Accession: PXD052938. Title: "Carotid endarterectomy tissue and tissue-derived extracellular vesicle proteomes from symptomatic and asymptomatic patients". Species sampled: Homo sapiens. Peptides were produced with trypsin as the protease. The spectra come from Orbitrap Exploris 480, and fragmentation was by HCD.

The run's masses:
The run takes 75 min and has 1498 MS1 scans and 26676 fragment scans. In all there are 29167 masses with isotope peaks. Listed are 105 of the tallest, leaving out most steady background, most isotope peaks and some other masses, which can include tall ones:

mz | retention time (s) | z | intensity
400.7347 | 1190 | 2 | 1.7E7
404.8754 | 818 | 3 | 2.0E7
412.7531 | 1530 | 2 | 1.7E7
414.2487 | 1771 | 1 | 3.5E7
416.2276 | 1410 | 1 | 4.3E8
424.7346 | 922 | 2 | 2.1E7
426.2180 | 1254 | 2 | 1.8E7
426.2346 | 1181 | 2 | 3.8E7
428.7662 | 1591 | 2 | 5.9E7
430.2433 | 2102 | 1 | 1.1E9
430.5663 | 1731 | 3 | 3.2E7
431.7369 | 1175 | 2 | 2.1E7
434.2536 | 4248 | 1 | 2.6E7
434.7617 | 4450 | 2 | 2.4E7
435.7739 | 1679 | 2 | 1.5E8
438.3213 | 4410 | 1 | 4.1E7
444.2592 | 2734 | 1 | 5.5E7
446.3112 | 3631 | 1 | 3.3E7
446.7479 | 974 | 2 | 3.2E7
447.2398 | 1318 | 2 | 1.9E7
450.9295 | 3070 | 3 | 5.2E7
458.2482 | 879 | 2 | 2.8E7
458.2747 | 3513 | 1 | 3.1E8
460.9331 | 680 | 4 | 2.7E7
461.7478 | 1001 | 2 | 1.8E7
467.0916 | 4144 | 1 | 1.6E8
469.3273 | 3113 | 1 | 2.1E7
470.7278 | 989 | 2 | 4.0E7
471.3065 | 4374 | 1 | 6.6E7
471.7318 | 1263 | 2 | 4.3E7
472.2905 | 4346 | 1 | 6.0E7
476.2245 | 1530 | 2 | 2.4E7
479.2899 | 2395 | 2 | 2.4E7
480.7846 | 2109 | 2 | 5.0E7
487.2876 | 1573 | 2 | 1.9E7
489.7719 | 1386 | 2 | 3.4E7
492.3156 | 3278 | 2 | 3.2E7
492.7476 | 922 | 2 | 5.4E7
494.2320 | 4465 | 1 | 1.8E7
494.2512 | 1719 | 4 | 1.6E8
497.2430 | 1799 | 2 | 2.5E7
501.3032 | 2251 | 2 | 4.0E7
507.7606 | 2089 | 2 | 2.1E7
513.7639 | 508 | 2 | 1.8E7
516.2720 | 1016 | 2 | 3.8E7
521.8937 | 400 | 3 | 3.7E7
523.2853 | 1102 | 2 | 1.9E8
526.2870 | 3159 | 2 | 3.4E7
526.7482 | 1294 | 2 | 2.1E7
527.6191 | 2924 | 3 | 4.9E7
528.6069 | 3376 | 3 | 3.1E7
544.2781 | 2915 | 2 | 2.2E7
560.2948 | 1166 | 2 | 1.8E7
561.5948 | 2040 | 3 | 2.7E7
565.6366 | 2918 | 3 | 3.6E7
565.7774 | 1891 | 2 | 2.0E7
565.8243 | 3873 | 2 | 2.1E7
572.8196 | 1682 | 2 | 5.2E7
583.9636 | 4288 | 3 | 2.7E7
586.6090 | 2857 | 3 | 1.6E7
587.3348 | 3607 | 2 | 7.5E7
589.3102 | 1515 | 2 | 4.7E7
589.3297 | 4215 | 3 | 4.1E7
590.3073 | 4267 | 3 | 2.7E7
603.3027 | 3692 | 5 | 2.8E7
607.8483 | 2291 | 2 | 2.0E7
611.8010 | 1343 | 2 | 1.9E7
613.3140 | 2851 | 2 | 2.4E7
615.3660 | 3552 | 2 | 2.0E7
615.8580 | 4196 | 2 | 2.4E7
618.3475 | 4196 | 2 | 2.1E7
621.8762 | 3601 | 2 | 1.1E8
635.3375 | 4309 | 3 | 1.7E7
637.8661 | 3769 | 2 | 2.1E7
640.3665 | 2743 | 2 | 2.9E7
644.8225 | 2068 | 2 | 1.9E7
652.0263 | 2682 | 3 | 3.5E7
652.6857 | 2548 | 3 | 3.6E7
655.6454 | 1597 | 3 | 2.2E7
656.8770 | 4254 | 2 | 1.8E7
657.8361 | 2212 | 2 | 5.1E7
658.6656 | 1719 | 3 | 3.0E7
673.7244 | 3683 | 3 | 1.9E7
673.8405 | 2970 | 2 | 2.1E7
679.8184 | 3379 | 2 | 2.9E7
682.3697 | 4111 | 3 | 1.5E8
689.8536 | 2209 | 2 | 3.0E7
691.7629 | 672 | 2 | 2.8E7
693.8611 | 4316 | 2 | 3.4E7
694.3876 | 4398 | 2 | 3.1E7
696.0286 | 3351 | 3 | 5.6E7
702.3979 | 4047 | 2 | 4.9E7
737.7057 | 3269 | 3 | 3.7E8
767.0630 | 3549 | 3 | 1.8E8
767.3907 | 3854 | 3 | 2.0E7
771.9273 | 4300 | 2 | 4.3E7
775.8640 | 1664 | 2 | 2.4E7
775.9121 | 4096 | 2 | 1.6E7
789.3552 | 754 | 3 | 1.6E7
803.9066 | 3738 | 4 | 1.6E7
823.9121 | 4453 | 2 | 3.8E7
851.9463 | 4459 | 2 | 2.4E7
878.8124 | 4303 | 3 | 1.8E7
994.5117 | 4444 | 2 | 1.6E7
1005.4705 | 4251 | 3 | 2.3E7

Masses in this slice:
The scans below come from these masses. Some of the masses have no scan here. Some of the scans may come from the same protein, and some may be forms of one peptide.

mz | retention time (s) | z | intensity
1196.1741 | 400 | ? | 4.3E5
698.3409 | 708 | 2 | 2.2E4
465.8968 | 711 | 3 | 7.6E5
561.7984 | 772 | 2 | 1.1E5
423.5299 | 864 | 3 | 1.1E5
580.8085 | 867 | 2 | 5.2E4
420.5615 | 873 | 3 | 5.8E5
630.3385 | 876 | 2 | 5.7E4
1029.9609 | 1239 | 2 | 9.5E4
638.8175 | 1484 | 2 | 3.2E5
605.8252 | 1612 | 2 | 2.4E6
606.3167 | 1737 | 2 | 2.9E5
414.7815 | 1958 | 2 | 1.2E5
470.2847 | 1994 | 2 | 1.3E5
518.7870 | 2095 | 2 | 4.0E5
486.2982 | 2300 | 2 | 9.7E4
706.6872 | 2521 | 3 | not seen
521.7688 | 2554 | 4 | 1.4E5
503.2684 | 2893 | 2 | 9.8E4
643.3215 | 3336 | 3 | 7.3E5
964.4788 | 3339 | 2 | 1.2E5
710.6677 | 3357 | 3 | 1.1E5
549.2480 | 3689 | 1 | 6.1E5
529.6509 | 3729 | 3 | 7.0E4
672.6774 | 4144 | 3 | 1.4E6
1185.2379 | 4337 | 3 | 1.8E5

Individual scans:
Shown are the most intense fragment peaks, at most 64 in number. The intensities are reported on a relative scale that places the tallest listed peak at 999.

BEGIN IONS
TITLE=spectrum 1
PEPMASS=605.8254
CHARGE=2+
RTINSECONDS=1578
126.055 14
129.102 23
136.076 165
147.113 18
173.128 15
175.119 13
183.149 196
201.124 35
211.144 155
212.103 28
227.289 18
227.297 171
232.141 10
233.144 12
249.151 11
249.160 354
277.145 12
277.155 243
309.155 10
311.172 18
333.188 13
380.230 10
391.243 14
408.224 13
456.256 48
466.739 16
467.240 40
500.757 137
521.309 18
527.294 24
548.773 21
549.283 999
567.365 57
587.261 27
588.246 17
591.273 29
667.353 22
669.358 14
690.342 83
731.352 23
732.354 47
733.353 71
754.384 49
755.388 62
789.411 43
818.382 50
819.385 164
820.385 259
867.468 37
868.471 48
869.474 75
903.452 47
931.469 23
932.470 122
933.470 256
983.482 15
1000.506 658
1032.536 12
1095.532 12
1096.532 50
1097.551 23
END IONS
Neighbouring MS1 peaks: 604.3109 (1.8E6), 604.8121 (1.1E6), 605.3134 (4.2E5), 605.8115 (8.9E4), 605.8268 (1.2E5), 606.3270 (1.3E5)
Peak assignments:
  175.119 y1
  333.188 y3
  591.273 y5
  690.342 y6
  789.411 y7
  903.452 y8
  1000.506 y9
  500.757 y9++
  1097.551 y10
  549.283 y10++
  211.144 b2
  521.309 b5
  983.482 y9-NH3
  183.149 a2
  212.103 PN internal
  309.155 PPN internal
  311.172 PNV internal
  408.224 PPNV internal
Best candidate: LPPNVVEESAR
Assignment confidence: 99%
Protein: Alpha-2-macroglobulin (A2M, P01023)

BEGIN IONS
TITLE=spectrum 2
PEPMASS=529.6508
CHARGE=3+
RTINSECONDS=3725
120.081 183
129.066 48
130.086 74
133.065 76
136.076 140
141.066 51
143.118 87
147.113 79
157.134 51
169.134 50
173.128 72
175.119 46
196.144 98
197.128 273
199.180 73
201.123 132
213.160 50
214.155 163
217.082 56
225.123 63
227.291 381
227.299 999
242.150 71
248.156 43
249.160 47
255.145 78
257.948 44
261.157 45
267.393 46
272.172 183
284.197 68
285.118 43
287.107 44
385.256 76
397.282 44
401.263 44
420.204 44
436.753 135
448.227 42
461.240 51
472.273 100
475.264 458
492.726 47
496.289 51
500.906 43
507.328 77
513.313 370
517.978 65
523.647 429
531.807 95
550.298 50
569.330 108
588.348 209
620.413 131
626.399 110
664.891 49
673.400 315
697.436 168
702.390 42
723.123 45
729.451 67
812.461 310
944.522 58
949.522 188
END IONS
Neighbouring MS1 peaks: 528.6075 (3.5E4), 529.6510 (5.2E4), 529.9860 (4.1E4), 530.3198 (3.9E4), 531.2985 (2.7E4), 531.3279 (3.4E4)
Peak assignments:
  175.119 y1
  272.172 y2
  385.256 y3
  513.313 y4
  626.399 y5
  697.436 y6
  812.461 y7
  949.522 y8
  475.264 y8++
  531.807 y9++
  588.348 y10++
  673.400 y12++
  242.150 b2
  255.145 y2-NH3
  496.289 y4-NH3
  664.891 y12-NH3++
  225.123 b2-NH3
  507.328 b5-H2O
  620.413 b6-H2O
  436.753 b8-H2O++
  944.522 b9-NH3
  472.273 b9-H2O++
  214.155 a2
  523.647 parent-H2O+++
  284.197 LGL internal
  397.282 LGLL internal
Best candidate: QLGLLLHDAIQIPR
Assignment confidence: 99%
Protein: Utrophin (UTRN, P46939)

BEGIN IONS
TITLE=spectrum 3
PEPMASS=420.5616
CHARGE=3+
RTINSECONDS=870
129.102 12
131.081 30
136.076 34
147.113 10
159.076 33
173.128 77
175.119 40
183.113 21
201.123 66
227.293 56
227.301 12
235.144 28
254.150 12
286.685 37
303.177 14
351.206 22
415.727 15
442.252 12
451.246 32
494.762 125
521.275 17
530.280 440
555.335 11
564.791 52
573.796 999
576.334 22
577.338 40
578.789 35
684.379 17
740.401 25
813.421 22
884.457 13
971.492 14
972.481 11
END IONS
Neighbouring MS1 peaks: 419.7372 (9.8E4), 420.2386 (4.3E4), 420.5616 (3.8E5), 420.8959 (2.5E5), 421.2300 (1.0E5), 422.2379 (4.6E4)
Peak assignments:
  175.119 y1
  303.177 y2
  286.685 y4++
  351.206 y5++
  415.727 y6++
  451.246 y7++
  494.762 y8++
  530.280 y9++
  573.796 y10++
  201.123 b2
  442.252 y3-NH3
  555.335 y4-NH3
  684.379 y5-NH3
  813.421 y6-NH3
  884.457 y7-NH3
  971.492 y8-NH3
  521.275 y9-H2O++
  564.791 y10-H2O++
  183.113 b2-H2O
  254.150 b3-H2O
  173.128 a2
  131.081 SA-CO internal
  159.076 SA internal
Best candidate: ISASAEELRQR
Assignment confidence: 99%
Protein: Apolipoprotein A-IV (APOA4, P06727)

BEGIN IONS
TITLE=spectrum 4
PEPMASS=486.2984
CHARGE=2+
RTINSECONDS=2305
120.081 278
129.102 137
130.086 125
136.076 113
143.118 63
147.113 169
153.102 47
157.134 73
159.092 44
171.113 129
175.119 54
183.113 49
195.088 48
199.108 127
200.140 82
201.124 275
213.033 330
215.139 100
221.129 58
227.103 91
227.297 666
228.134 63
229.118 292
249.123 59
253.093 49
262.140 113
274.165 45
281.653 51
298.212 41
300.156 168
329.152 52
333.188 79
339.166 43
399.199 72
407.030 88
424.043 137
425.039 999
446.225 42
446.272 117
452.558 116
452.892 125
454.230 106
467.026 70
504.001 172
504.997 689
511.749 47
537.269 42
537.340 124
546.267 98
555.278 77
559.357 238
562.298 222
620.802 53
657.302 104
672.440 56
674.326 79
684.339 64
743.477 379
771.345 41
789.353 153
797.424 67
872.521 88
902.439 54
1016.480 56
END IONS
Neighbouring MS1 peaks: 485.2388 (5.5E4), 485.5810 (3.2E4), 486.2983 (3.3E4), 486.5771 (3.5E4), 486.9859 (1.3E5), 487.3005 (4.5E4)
Peak assignments:
  175.119 y1
  333.188 y3
  446.272 y4
  559.357 y5
  672.440 y6
  743.477 y7
  872.521 y8
  229.118 b2
  300.156 b3
  201.124 a2
Best candidate: VEAILLASR
Assignment confidence: 99%
Protein: Disheveled-associated activator of morphogenesis 2 (DAAM2, Q86T65)
Apparently also in the isolation window: TPELNLDQFHDK/3 at m/z 486.24, with y1 147.113, b2 199.108, y2 262.140, y3 399.199, y4 546.267, b5 555.278, y5 674.326, y6 789.353, y7 902.439, y8 1016.480

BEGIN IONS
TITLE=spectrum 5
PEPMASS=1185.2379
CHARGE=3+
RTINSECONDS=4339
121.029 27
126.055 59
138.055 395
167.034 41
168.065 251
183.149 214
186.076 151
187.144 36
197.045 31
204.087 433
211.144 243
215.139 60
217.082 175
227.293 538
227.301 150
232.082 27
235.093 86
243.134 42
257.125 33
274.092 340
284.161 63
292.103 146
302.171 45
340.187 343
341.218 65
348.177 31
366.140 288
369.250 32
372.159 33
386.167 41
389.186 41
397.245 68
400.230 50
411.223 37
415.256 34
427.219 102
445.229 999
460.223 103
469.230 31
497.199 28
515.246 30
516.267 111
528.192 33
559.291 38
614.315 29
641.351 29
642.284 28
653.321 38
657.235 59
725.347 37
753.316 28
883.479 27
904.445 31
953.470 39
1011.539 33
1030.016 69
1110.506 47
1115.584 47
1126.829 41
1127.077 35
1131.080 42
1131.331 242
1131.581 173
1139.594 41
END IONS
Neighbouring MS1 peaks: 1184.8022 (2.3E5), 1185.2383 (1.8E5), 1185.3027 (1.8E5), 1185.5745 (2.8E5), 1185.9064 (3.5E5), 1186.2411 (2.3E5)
Peak assignments:
  235.093 y2
  348.177 y3
  445.229 y4
  516.267 y5
  904.445 y8
  1131.581 y10
  215.139 b2
  302.171 b3
  415.256 b4
  641.351 b6
  883.479 b8
  1011.539 b9
  1139.594 b10
  217.082 y2-H2O
  427.219 y4-H2O
  284.161 b3-H2O
  397.245 b4-H2O
  187.144 a2
  340.187 LPE internal
  386.167 EQQ internal
  389.186 QM(ox)L internal
  411.223 APLE internal
  460.223 QM(ox)LA internal
  469.230 PELE internal
  725.347 PELEQQ internal
Best candidate: TLSLPELEQQQEQQQEQQQEQVQM(ox)LAPLES
Assignment confidence: 90%
Protein: Apolipoprotein A-IV (APOA4, P06727)

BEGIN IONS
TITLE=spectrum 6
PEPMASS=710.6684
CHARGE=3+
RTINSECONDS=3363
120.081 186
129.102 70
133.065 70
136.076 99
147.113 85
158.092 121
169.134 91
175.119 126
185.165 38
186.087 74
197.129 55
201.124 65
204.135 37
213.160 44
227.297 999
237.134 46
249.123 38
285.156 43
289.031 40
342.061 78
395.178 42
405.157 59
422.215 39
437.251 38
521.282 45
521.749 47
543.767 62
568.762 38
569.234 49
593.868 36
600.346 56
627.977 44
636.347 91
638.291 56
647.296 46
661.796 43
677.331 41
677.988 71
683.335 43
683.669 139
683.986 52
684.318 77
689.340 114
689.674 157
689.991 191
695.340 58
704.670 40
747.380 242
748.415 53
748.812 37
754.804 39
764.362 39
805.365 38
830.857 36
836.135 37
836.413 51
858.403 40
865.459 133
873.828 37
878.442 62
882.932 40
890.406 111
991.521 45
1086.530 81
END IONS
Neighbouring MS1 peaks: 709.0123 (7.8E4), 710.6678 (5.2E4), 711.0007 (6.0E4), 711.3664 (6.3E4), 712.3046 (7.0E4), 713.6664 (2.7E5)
Peak assignments: none
Best candidate: none found

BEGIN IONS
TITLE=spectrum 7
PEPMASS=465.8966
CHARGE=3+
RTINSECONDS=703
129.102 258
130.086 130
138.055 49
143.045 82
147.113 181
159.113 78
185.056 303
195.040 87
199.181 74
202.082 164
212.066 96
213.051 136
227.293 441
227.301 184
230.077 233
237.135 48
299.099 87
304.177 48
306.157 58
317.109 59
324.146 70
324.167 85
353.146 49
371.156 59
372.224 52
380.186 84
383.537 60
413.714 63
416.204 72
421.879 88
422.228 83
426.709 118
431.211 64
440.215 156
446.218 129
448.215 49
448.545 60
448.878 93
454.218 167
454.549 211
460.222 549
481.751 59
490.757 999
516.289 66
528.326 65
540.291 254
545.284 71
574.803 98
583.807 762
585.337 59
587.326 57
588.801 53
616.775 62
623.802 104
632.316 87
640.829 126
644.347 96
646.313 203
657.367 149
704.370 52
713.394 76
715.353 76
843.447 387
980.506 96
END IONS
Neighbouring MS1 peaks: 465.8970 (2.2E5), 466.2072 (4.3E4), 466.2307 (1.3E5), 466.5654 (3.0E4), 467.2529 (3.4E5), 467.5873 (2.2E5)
Peak assignments:
  147.113 y1
  372.224 y3
  528.326 y4
  657.367 y5
  843.447 y6
  422.228 y6++
  980.506 y7
  490.757 y7++
  540.291 y8++
  583.807 y9++
  640.829 y10++
  230.077 b2
  317.109 b3
  129.102 y1-H2O
  130.086 y1-NH3
  413.714 y6-NH3++
  481.751 y7-H2O++
  574.803 y9-H2O++
  632.316 y10-NH3++
  212.066 b2-H2O
  213.051 b2-NH3
  299.099 b3-H2O
  616.775 b10-NH3++
  202.082 a2
  460.222 parent-NH3+++
  237.135 VH internal
  306.157 SVH-H2O internal
  324.146 HW internal
  324.167 SVH internal
Best candidate: DNSVHWERPQK
Assignment confidence: 90%
Protein: Alpha-2-macroglobulin (A2M, P01023)

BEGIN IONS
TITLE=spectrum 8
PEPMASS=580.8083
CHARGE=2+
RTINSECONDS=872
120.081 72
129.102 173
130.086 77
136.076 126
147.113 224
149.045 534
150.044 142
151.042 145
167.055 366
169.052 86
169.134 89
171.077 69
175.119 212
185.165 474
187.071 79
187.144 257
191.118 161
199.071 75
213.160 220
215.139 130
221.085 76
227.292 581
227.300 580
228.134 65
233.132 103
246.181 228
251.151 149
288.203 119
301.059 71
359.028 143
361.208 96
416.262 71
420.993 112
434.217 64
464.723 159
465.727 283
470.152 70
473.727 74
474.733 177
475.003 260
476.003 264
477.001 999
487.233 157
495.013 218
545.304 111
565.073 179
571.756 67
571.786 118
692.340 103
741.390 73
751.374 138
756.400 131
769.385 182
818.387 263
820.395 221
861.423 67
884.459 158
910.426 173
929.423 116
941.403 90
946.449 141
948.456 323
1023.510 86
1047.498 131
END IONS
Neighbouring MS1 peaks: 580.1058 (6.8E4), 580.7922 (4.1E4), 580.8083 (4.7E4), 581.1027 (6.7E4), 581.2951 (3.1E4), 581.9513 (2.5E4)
Peak assignments:
  175.119 y1
  288.203 y2
  416.262 y3
  545.304 y4
  692.340 y5
  820.395 y6
  948.456 y7
  474.733 y7++
  213.160 b2
  756.400 y6-CH4SO
  884.459 y7-CH4SO
  465.727 y7-H2O++
  185.165 a2
Best candidate: LVQQM(ox)EQLR
Assignment confidence: 99%
Protein: Apolipoprotein A-IV (APOA4, P06727)

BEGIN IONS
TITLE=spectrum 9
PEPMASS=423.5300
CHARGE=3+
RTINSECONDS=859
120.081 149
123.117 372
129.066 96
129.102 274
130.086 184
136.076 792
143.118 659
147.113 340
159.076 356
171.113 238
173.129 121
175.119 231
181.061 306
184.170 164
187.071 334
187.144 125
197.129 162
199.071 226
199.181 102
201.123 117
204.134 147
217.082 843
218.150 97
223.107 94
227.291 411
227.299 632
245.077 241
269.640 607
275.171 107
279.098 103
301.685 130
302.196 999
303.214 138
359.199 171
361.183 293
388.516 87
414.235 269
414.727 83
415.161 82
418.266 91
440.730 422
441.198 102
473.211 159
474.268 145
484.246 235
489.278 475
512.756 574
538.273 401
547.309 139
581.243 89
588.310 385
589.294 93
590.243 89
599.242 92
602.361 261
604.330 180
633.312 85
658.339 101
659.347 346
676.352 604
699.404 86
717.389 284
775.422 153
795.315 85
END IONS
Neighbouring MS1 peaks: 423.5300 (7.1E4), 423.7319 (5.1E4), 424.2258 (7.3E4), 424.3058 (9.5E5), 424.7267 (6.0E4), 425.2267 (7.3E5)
Peak assignments:
  147.113 y1
  303.214 y2
  489.278 y4
  602.361 y5
  301.685 y5++
  717.389 y6
  359.199 y6++
  440.730 y7++
  484.246 y8++
  512.756 y9++
  245.077 b2
  129.102 y1-H2O
  130.086 y1-NH3
  217.082 a2
  136.076 imm(Y)
Best candidate: DEGSYDLGERK
Assignment confidence: 99%
Protein: Syndecan-2 (SDC2, P34741)

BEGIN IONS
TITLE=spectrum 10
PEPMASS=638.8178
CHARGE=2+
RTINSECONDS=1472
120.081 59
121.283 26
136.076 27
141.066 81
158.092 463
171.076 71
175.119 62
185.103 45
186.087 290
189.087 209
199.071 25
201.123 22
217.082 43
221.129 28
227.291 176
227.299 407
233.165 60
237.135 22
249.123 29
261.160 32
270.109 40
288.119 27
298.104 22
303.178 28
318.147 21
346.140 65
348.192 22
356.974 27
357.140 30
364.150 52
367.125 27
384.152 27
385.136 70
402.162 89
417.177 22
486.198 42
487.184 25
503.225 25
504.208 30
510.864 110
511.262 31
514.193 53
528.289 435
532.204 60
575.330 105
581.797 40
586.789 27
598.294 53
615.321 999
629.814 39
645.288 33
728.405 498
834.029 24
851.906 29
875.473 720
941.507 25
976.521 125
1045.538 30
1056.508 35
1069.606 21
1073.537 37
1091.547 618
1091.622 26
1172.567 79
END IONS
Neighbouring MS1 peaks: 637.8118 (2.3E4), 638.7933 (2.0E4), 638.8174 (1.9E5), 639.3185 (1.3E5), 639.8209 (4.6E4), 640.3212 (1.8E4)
Peak assignments:
  175.119 y1
  303.178 y2
  528.289 y4
  615.321 y5
  728.405 y6
  875.473 y7
  976.521 y8
  1091.547 y9
  581.797 y10++
  186.087 b2
  402.162 b4
  511.262 y4-NH3
  598.294 y5-NH3
  1073.537 y9-H2O
  384.152 b4-H2O
  385.136 b4-NH3
  532.204 b5-NH3
  645.288 b6-NH3
  158.092 a2
  629.814 parent-H2O++
  189.087 N(deam)T-CO internal
  199.071 N(deam)T-H2O internal
  201.123 IS internal
  217.082 N(deam)T internal
  221.129 TF-CO internal
  233.165 FI-CO internal
  249.123 TF internal
  261.160 FI internal
  270.109 AN(deam)T-H2O internal
  288.119 AN(deam)T internal
  346.140 N(deam)TF-H2O internal
  348.192 FIS internal
  364.150 N(deam)TF internal
  120.081 imm(F)
Best candidate: NAN(deam)TFISPQQR
Assignment confidence: 99%
Protein: Matrix Gla protein (MGP, P08493)

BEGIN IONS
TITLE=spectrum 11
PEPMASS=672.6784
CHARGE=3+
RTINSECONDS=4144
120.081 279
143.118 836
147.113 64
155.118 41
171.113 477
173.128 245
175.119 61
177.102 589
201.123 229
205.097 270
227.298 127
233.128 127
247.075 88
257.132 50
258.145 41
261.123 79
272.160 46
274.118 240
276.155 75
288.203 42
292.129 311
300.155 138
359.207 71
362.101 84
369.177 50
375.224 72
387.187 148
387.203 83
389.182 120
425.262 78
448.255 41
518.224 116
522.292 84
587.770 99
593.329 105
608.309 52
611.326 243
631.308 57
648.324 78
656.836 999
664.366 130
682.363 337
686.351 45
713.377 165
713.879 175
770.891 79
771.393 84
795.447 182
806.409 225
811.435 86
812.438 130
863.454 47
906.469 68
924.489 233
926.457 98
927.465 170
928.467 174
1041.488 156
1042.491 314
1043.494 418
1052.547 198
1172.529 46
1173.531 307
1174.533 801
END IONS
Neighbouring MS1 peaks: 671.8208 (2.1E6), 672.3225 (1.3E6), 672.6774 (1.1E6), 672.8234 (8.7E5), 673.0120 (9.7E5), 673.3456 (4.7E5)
Peak assignments:
  175.119 y1
  288.203 y2
  425.262 y3
  611.326 y5
  682.363 y6
  795.447 y7
  924.489 y8
  1052.547 y9
  608.309 y10++
  656.836 y11++
  713.377 y12++
  770.891 y13++
  806.409 y14++
  906.469 y16++
  205.097 b2
  292.129 b3
  648.324 y11-NH3++
  274.118 b3-H2O
  387.203 b4-H2O
  686.351 b7-H2O
  177.102 a2
  173.128 SL-CO internal
  201.123 SL internal
  233.128 PY-CO internal
  261.123 PY internal
  272.160 SLA internal
  300.155 LAD internal
  387.187 SLAD internal
  389.182 PYQ internal
  518.224 PYQE internal
  631.308 PYQEI internal
  120.081 imm(F)
  713.879 y12++ isotope
  771.393 y13++ isotope
Best candidate: GFSLADIPYQEIAGEHLR
Assignment confidence: 99%
Protein: Glypican-6 (GPC6, Q9Y625)
Apparently also in the isolation window: AVMDDFAAFVEK/2 at m/z 671.82, with y1 147.113, b2 171.113, y2 276.155, y3 375.224, y4 522.292, y5 593.329, y6 664.366, y7 811.435, y8 926.457, y9 1041.488, y10 1172.529

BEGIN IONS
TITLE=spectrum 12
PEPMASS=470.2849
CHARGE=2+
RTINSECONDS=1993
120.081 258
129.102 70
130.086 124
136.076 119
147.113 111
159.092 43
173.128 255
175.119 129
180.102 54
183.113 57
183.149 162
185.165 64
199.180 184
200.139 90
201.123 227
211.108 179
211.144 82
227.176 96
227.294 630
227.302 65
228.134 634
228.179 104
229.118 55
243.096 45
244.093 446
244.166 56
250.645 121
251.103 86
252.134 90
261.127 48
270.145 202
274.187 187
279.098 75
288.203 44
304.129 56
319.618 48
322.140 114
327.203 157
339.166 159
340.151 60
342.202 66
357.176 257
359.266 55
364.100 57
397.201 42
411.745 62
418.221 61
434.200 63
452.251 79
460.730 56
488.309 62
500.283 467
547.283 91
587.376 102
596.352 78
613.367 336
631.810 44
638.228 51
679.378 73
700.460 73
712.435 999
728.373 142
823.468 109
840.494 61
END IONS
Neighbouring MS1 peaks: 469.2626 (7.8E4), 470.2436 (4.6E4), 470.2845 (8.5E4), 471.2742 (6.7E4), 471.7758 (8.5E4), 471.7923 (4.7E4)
Peak assignments:
  175.119 y1
  274.187 y2
  500.283 y4
  250.645 y4++
  613.367 y5
  712.435 y6
  840.494 y7
  228.134 b2
  327.203 b3
  823.468 y7-NH3
  411.745 y7-H2O++
  211.108 b2-NH3
  200.139 a2
Best candidate: VQVLPEVR
Assignment confidence: 99%
Protein: Nectin-2 (NECTIN2, Q92692)

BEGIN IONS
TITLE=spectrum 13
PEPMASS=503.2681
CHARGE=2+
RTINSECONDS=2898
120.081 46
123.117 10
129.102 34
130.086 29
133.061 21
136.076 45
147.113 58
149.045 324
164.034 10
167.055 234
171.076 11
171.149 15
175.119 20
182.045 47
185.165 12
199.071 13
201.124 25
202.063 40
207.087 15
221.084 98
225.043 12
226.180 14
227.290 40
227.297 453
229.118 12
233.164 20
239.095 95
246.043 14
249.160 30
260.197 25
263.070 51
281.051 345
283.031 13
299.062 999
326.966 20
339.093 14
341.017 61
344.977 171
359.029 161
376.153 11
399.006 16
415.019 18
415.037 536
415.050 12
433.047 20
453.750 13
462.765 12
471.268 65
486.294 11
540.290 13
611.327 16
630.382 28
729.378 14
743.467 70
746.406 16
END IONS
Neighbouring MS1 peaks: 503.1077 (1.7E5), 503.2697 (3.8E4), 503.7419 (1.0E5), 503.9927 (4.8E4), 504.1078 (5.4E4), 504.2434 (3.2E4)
Peak assignments:
  147.113 y1
  260.197 y2
  630.382 y5
  743.467 y6
  263.070 b2
  376.153 b3
  129.102 y1-H2O
  130.086 y1-NH3
  199.071 b2-CH4SO
  471.268 parent-CH4SO++
Best candidate: DM(ox)LEQLLK
Assignment confidence: 90%
Protein: Disheveled-associated activator of morphogenesis 2 (DAAM2, Q86T65) (or a close relative)

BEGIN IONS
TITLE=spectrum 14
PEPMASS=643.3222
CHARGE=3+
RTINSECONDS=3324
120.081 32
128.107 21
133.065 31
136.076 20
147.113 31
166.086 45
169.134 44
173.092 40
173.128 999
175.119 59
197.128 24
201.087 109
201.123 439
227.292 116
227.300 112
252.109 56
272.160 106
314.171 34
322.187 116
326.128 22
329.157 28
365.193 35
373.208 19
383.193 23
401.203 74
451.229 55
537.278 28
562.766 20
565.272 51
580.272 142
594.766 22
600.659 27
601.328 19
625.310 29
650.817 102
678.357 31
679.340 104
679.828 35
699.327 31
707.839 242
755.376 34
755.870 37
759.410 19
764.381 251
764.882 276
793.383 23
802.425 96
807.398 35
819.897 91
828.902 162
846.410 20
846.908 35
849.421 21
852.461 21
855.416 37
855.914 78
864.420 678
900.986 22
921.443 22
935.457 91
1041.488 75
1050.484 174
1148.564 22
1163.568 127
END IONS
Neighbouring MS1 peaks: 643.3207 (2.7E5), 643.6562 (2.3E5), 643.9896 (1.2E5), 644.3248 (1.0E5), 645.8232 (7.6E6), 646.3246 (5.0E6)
Peak assignments:
  175.119 y1
  322.187 y2
  451.229 y3
  580.272 y4
  679.340 y5
  807.398 y6
  935.457 y7
  1050.484 y8
  1163.568 y9
  650.817 y10++
  707.839 y12++
  764.381 y13++
  828.902 y14++
  864.420 y15++
  201.123 b2
  272.160 b3
  401.203 b4
  625.310 b12++
  699.327 y12-NH3++
  755.376 y13-H2O++
  755.870 y13-NH3++
  819.897 y14-H2O++
  855.416 y15-H2O++
  855.914 y15-NH3++
  173.128 a2
  373.208 a4
  173.092 AE-CO internal
  201.087 AE internal
  252.109 GGH internal
  314.171 LAE internal
  365.193 LGGH internal
  120.081 imm(F)
  764.882 y13++ isotope
Best candidate: SLAELGGHLDQQVEEFR
Assignment confidence: 99%
Protein: Apolipoprotein A-IV (APOA4, P06727)

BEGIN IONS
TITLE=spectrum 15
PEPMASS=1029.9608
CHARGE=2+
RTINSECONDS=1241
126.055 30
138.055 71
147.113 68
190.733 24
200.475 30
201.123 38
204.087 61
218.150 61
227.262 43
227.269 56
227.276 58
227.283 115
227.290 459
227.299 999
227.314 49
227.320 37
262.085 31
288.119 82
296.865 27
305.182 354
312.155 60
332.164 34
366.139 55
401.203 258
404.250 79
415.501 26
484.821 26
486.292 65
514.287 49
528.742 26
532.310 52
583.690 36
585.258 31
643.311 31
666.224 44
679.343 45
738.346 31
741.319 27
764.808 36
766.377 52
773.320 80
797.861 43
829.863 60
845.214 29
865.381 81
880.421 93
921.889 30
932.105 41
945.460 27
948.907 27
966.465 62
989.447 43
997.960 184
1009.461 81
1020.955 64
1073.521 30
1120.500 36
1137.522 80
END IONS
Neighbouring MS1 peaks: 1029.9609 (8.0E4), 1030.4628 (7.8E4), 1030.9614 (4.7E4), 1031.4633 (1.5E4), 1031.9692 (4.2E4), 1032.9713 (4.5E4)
Peak assignments:
  147.113 y1
  218.150 y2
  305.182 y3
  404.250 y4
  532.310 y5
  679.343 y6
  766.377 y7
  880.421 y8
  1009.461 y9
  1137.522 y10
  773.320 y13++
  829.863 y14++
  865.381 y15++
  201.123 b2
  401.203 b4
  514.287 b5
  945.460 y9-CH4SO
  1073.521 y10-CH4SO
  1120.500 y10-NH3
  741.319 y13-CH4SO++
  764.808 y13-NH3++
  797.861 y14-CH4SO++
  312.155 b3-H2O
  486.292 a5
  997.960 parent-CH4SO++
  1020.955 parent-H2O++
  288.119 SEA internal
Best candidate: ISEAIM(diox)NMQENSM(ox)QVSAK
Assignment confidence: 75%
Close rivals: ISEAIMNM(diox)QENSM(ox)QVSAK, 10%
The peaks do not settle the modification site.
Protein: Glypican-6 (GPC6, Q9Y625)

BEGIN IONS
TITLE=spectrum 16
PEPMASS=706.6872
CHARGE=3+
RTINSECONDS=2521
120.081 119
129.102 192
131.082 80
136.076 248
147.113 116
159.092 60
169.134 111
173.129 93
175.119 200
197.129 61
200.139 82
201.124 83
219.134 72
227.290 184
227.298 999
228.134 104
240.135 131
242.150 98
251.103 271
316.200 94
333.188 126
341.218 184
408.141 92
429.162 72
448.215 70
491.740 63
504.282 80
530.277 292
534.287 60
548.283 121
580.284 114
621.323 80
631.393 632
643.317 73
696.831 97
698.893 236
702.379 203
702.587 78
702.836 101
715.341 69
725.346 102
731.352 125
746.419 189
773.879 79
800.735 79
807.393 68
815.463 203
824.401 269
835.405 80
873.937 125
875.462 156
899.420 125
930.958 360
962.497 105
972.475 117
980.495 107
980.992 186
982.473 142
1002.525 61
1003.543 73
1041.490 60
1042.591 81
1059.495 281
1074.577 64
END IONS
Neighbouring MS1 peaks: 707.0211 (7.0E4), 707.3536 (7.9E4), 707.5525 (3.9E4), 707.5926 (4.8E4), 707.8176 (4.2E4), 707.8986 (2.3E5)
Peak assignments:
  175.119 y1
  631.393 y5
  316.200 y5++
  746.419 y6
  875.462 y7
  962.497 y8
  530.277 y9++
  773.879 y13++
  824.401 y14++
  873.937 y15++
  930.958 y16++
  980.495 y17++
  972.475 b9
  240.135 b3-H2O
  1041.490 b10-H2O
  131.082 a2
  429.162 EDSP internal
  120.081 imm(F)
  980.992 y17++ isotope
Best candidate: GTVNVTREDSPSEDPVFLR
Assignment confidence: 99%
Protein: cGMP-dependent protein kinase 1 (PRKG1, Q13976)
Apparently also in the isolation window: GALQNIIPASTGAAK/2 at m/z 706.40, with y1 147.113, b3 242.150, y6 534.287, y8 702.379, y9 815.463, y11 1042.591

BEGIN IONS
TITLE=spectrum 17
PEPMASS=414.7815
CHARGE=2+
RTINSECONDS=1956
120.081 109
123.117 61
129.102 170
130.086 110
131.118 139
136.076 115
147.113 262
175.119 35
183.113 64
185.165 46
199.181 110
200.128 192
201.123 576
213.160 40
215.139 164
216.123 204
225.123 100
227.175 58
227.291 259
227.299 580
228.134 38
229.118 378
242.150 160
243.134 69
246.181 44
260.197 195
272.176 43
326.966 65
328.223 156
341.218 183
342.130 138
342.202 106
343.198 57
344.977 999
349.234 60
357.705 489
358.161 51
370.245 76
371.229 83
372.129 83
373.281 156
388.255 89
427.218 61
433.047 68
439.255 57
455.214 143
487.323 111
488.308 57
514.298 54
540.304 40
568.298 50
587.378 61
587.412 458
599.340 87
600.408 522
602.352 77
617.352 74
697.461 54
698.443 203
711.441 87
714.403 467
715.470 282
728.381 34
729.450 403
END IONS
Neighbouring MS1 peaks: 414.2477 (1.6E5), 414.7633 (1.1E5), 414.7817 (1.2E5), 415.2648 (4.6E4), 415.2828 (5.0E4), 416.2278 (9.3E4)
Peak assignments:
  147.113 y1
  260.197 y2
  373.281 y3
  587.412 y5
  715.470 y6
  242.150 b2
  343.198 b3
  129.102 y1-H2O
  130.086 y1-NH3
  697.461 y6-H2O
  698.443 y6-NH3
  349.234 y6-H2O++
  225.123 b2-NH3
  439.255 b4-NH3
  328.223 TII internal
Best candidate: IQTIILK
Assignment confidence: 98%
Protein: Tumor necrosis factor receptor superfamily member 6 (FAS, P25445)

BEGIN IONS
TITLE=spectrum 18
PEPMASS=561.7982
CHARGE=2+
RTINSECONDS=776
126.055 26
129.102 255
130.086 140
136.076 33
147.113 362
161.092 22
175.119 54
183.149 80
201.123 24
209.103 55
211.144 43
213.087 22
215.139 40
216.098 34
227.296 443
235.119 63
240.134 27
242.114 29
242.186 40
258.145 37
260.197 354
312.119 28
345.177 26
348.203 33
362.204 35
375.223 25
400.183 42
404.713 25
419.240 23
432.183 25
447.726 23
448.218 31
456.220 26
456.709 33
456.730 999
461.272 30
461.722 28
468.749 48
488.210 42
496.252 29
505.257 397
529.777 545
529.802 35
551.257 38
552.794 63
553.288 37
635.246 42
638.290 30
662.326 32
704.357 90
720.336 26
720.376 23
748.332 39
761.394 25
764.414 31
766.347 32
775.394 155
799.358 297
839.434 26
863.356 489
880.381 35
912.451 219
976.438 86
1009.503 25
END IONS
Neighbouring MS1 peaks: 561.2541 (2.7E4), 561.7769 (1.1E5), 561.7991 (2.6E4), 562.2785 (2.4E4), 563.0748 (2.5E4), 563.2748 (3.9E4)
Peak assignments:
  147.113 y1
  362.204 y3
  461.272 y4
  704.357 y6
  775.394 y7
  912.451 y8
  456.730 y8++
  1009.503 y9
  505.257 y9++
  211.144 b2
  348.203 b3
  419.240 b4
  662.326 b6
  761.394 b7
  129.102 y1-H2O
  130.086 y1-NH3
  258.145 y2-NH3
  345.177 y3-NH3
  447.726 y8-H2O++
  448.218 y8-NH3++
  496.252 y9-H2O++
  183.149 a2
  552.794 parent-H2O++
  553.288 parent-NH3++
  209.103 HA internal
  216.098 SQ internal
  235.119 PH internal
Best candidate: LPHANEVSQK
Assignment confidence: 99%
Protein: Apolipoprotein A-IV (APOA4, P06727)

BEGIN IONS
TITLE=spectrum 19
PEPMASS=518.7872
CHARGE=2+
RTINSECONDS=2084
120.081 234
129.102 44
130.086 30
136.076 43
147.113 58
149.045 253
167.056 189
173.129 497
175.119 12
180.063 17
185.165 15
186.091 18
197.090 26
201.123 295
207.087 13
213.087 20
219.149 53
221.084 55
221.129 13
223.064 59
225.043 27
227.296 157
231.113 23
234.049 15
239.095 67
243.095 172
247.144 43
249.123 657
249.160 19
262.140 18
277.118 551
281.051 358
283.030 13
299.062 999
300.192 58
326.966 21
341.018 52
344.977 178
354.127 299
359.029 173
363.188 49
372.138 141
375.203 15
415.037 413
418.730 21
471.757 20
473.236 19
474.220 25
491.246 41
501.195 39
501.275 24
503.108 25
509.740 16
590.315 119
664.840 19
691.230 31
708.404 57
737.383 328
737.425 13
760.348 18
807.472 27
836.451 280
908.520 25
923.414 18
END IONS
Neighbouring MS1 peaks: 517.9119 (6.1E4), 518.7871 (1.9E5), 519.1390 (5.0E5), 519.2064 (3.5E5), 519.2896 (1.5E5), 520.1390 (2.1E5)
Peak assignments:
  147.113 y1
  262.140 y2
  363.188 y3
  491.246 y4
  590.315 y5
  737.383 y6
  836.451 y7
  418.730 y7++
  201.123 b2
  300.192 b3
  129.102 y1-H2O
  130.086 y1-NH3
  473.236 y4-H2O
  474.220 y4-NH3
  173.129 a2
  375.203 FVQ internal
  120.081 imm(F)
Best candidate: SLVFVQTDK
Assignment confidence: 99%
Protein: Alpha-2-macroglobulin (A2M, P01023) (or a close relative)

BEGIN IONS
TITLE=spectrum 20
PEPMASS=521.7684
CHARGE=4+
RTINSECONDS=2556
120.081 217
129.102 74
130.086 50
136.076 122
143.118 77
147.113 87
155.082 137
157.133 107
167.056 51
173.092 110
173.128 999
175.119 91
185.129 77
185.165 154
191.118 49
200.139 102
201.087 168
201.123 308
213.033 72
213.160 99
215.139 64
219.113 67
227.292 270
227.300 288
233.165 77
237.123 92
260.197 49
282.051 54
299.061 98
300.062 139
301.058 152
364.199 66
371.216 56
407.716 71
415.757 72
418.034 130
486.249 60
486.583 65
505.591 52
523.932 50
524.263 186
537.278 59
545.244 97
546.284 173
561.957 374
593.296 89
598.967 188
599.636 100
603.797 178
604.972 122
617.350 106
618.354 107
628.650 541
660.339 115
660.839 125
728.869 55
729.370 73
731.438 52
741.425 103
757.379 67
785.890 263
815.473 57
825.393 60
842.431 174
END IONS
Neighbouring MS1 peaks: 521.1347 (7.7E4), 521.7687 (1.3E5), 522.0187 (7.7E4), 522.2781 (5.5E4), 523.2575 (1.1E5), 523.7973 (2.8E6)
Against scan 14, the neutral mass is about 156.10 Da heavier. Recurring here: scan 14's b2 and y1. Moved by the same mass, divided by the ion's charge: that scan's y10++ to 728.869 (y11++ here), y12++ to 785.890 (y13++ here), y13++ to 842.431 (y14++ here).
Peak assignments:
  175.119 y1
  546.284 y8++
  603.797 y9++
  660.339 y10++
  728.869 y11++
  486.249 y11+++
  757.379 y12++
  785.890 y13++
  524.263 y13+++
  842.431 y14++
  561.957 y14+++
  604.972 y15+++
  628.650 y16+++
  201.123 b2
  537.278 y8-H2O++
  173.128 a2
  157.133 LA-CO internal
  173.092 AE-CO internal
  185.129 LA internal
  201.087 AE internal
  120.081 imm(F)
  486.583 y11+++ isotope
  660.839 y10++ isotope
  729.370 y11++ isotope
Best candidate: SLAELGGHLDQQVEEFRR
Assignment confidence: 99%
Protein: Apolipoprotein A-IV (APOA4, P06727)

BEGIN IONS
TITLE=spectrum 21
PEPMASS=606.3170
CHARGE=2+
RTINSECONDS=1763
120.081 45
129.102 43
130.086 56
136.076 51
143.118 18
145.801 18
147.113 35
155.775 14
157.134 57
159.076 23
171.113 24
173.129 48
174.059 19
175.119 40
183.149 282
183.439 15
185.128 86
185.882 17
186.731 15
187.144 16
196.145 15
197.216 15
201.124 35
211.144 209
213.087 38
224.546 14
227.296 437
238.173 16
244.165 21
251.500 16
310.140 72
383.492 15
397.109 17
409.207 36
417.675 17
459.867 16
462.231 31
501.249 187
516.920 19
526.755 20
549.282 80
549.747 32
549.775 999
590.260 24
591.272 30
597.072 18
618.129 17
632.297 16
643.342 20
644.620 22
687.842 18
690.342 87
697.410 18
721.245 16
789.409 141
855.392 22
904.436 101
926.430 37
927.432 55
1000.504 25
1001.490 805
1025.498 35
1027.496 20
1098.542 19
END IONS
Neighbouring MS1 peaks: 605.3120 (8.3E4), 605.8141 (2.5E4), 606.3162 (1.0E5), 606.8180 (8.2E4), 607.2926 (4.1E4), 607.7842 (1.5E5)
Relative to scan 1, the neutral mass is about 0.98 Da heavier. The peaks in common include scan 1's b2, y1, y5, y6 and y7. Shifted by that mass, divided by the ion's charge: that scan's y8 to 904.436, y9 to 1001.490, y9++ to 501.249, y10 to 1098.542, y10++ to 549.775.
Peak assignments:
  175.119 y1
  462.231 y4
  591.272 y5
  690.342 y6
  789.409 y7
  904.436 y8
  1001.490 y9
  501.249 y9++
  1098.542 y10
  549.775 y10++
  211.144 b2
  183.149 a2
  159.076 SA internal
  213.087 PN(deam) internal
  310.140 PPN(deam) internal
  409.207 PPN(deam)V internal
Best candidate: LPPN(deam)VVEESAR
Assignment confidence: 99%
Protein: Alpha-2-macroglobulin (A2M, P01023)

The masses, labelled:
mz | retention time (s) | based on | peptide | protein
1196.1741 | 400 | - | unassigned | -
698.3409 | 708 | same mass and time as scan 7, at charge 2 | DNSVHWERPQK | A2M
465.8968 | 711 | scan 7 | DNSVHWERPQK | A2M
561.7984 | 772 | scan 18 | LPHANEVSQK | APOA4
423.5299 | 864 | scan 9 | DEGSYDLGERK | SDC2
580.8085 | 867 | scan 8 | LVQQM(ox)EQLR | APOA4
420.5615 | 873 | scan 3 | ISASAEELRQR | APOA4
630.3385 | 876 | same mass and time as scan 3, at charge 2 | ISASAEELRQR | APOA4
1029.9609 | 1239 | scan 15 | ISEAIM(diox)NMQENSM(ox)QVSAK (site uncertain) | GPC6
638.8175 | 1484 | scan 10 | NAN(deam)TFISPQQR | MGP
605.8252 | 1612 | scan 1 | LPPNVVEESAR | A2M
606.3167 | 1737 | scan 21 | LPPN(deam)VVEESAR | A2M
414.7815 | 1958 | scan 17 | IQTIILK | FAS
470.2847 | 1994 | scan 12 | VQVLPEVR | NECTIN2
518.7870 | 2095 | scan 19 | SLVFVQTDK | A2M (or a close relative)
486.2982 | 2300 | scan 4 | VEAILLASR | DAAM2
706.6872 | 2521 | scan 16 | GTVNVTREDSPSEDPVFLR | PRKG1
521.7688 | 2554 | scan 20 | SLAELGGHLDQQVEEFRR | APOA4
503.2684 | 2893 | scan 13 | DM(ox)LEQLLK | DAAM2 (or a close relative)
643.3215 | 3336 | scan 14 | SLAELGGHLDQQVEEFR | APOA4
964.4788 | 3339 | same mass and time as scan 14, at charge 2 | SLAELGGHLDQQVEEFR | APOA4
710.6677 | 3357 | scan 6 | unassigned | -
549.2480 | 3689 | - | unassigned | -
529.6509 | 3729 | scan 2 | QLGLLLHDAIQIPR | UTRN
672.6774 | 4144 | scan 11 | GFSLADIPYQEIAGEHLR | GPC6
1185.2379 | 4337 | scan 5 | TLSLPELEQQQEQQQEQQQEQVQM(ox)LAPLES | APOA4

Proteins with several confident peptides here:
- Scans 1, 7, 19 and 21: 3 peptides of Alpha-2-macroglobulin (A2M, P01023). These scans cover residues 127-135, 935-945 and 1178-1188 of its 1474 residues. 1 of the peptides could also come from a close relative.
- Scans 3, 5, 8, 14, 18 and 20: 6 peptides of Apolipoprotein A-IV (APOA4, P06727). These scans cover residues 114-123, 256-266, 288-305, 318-326 and 367-396 of its 396 residues.
- Scans 4 and 13: 2 peptides of Disheveled-associated activator of morphogenesis 2 (DAAM2, Q86T65). These scans cover residues 711-718 and 779-787 of its 1068 residues. 1 of the peptides could also come from a close relative.
- Scans 11 and 15: 2 peptides of Glypican-6 (GPC6, Q9Y625). These scans cover residues 41-58 and 319-336 of its 555 residues.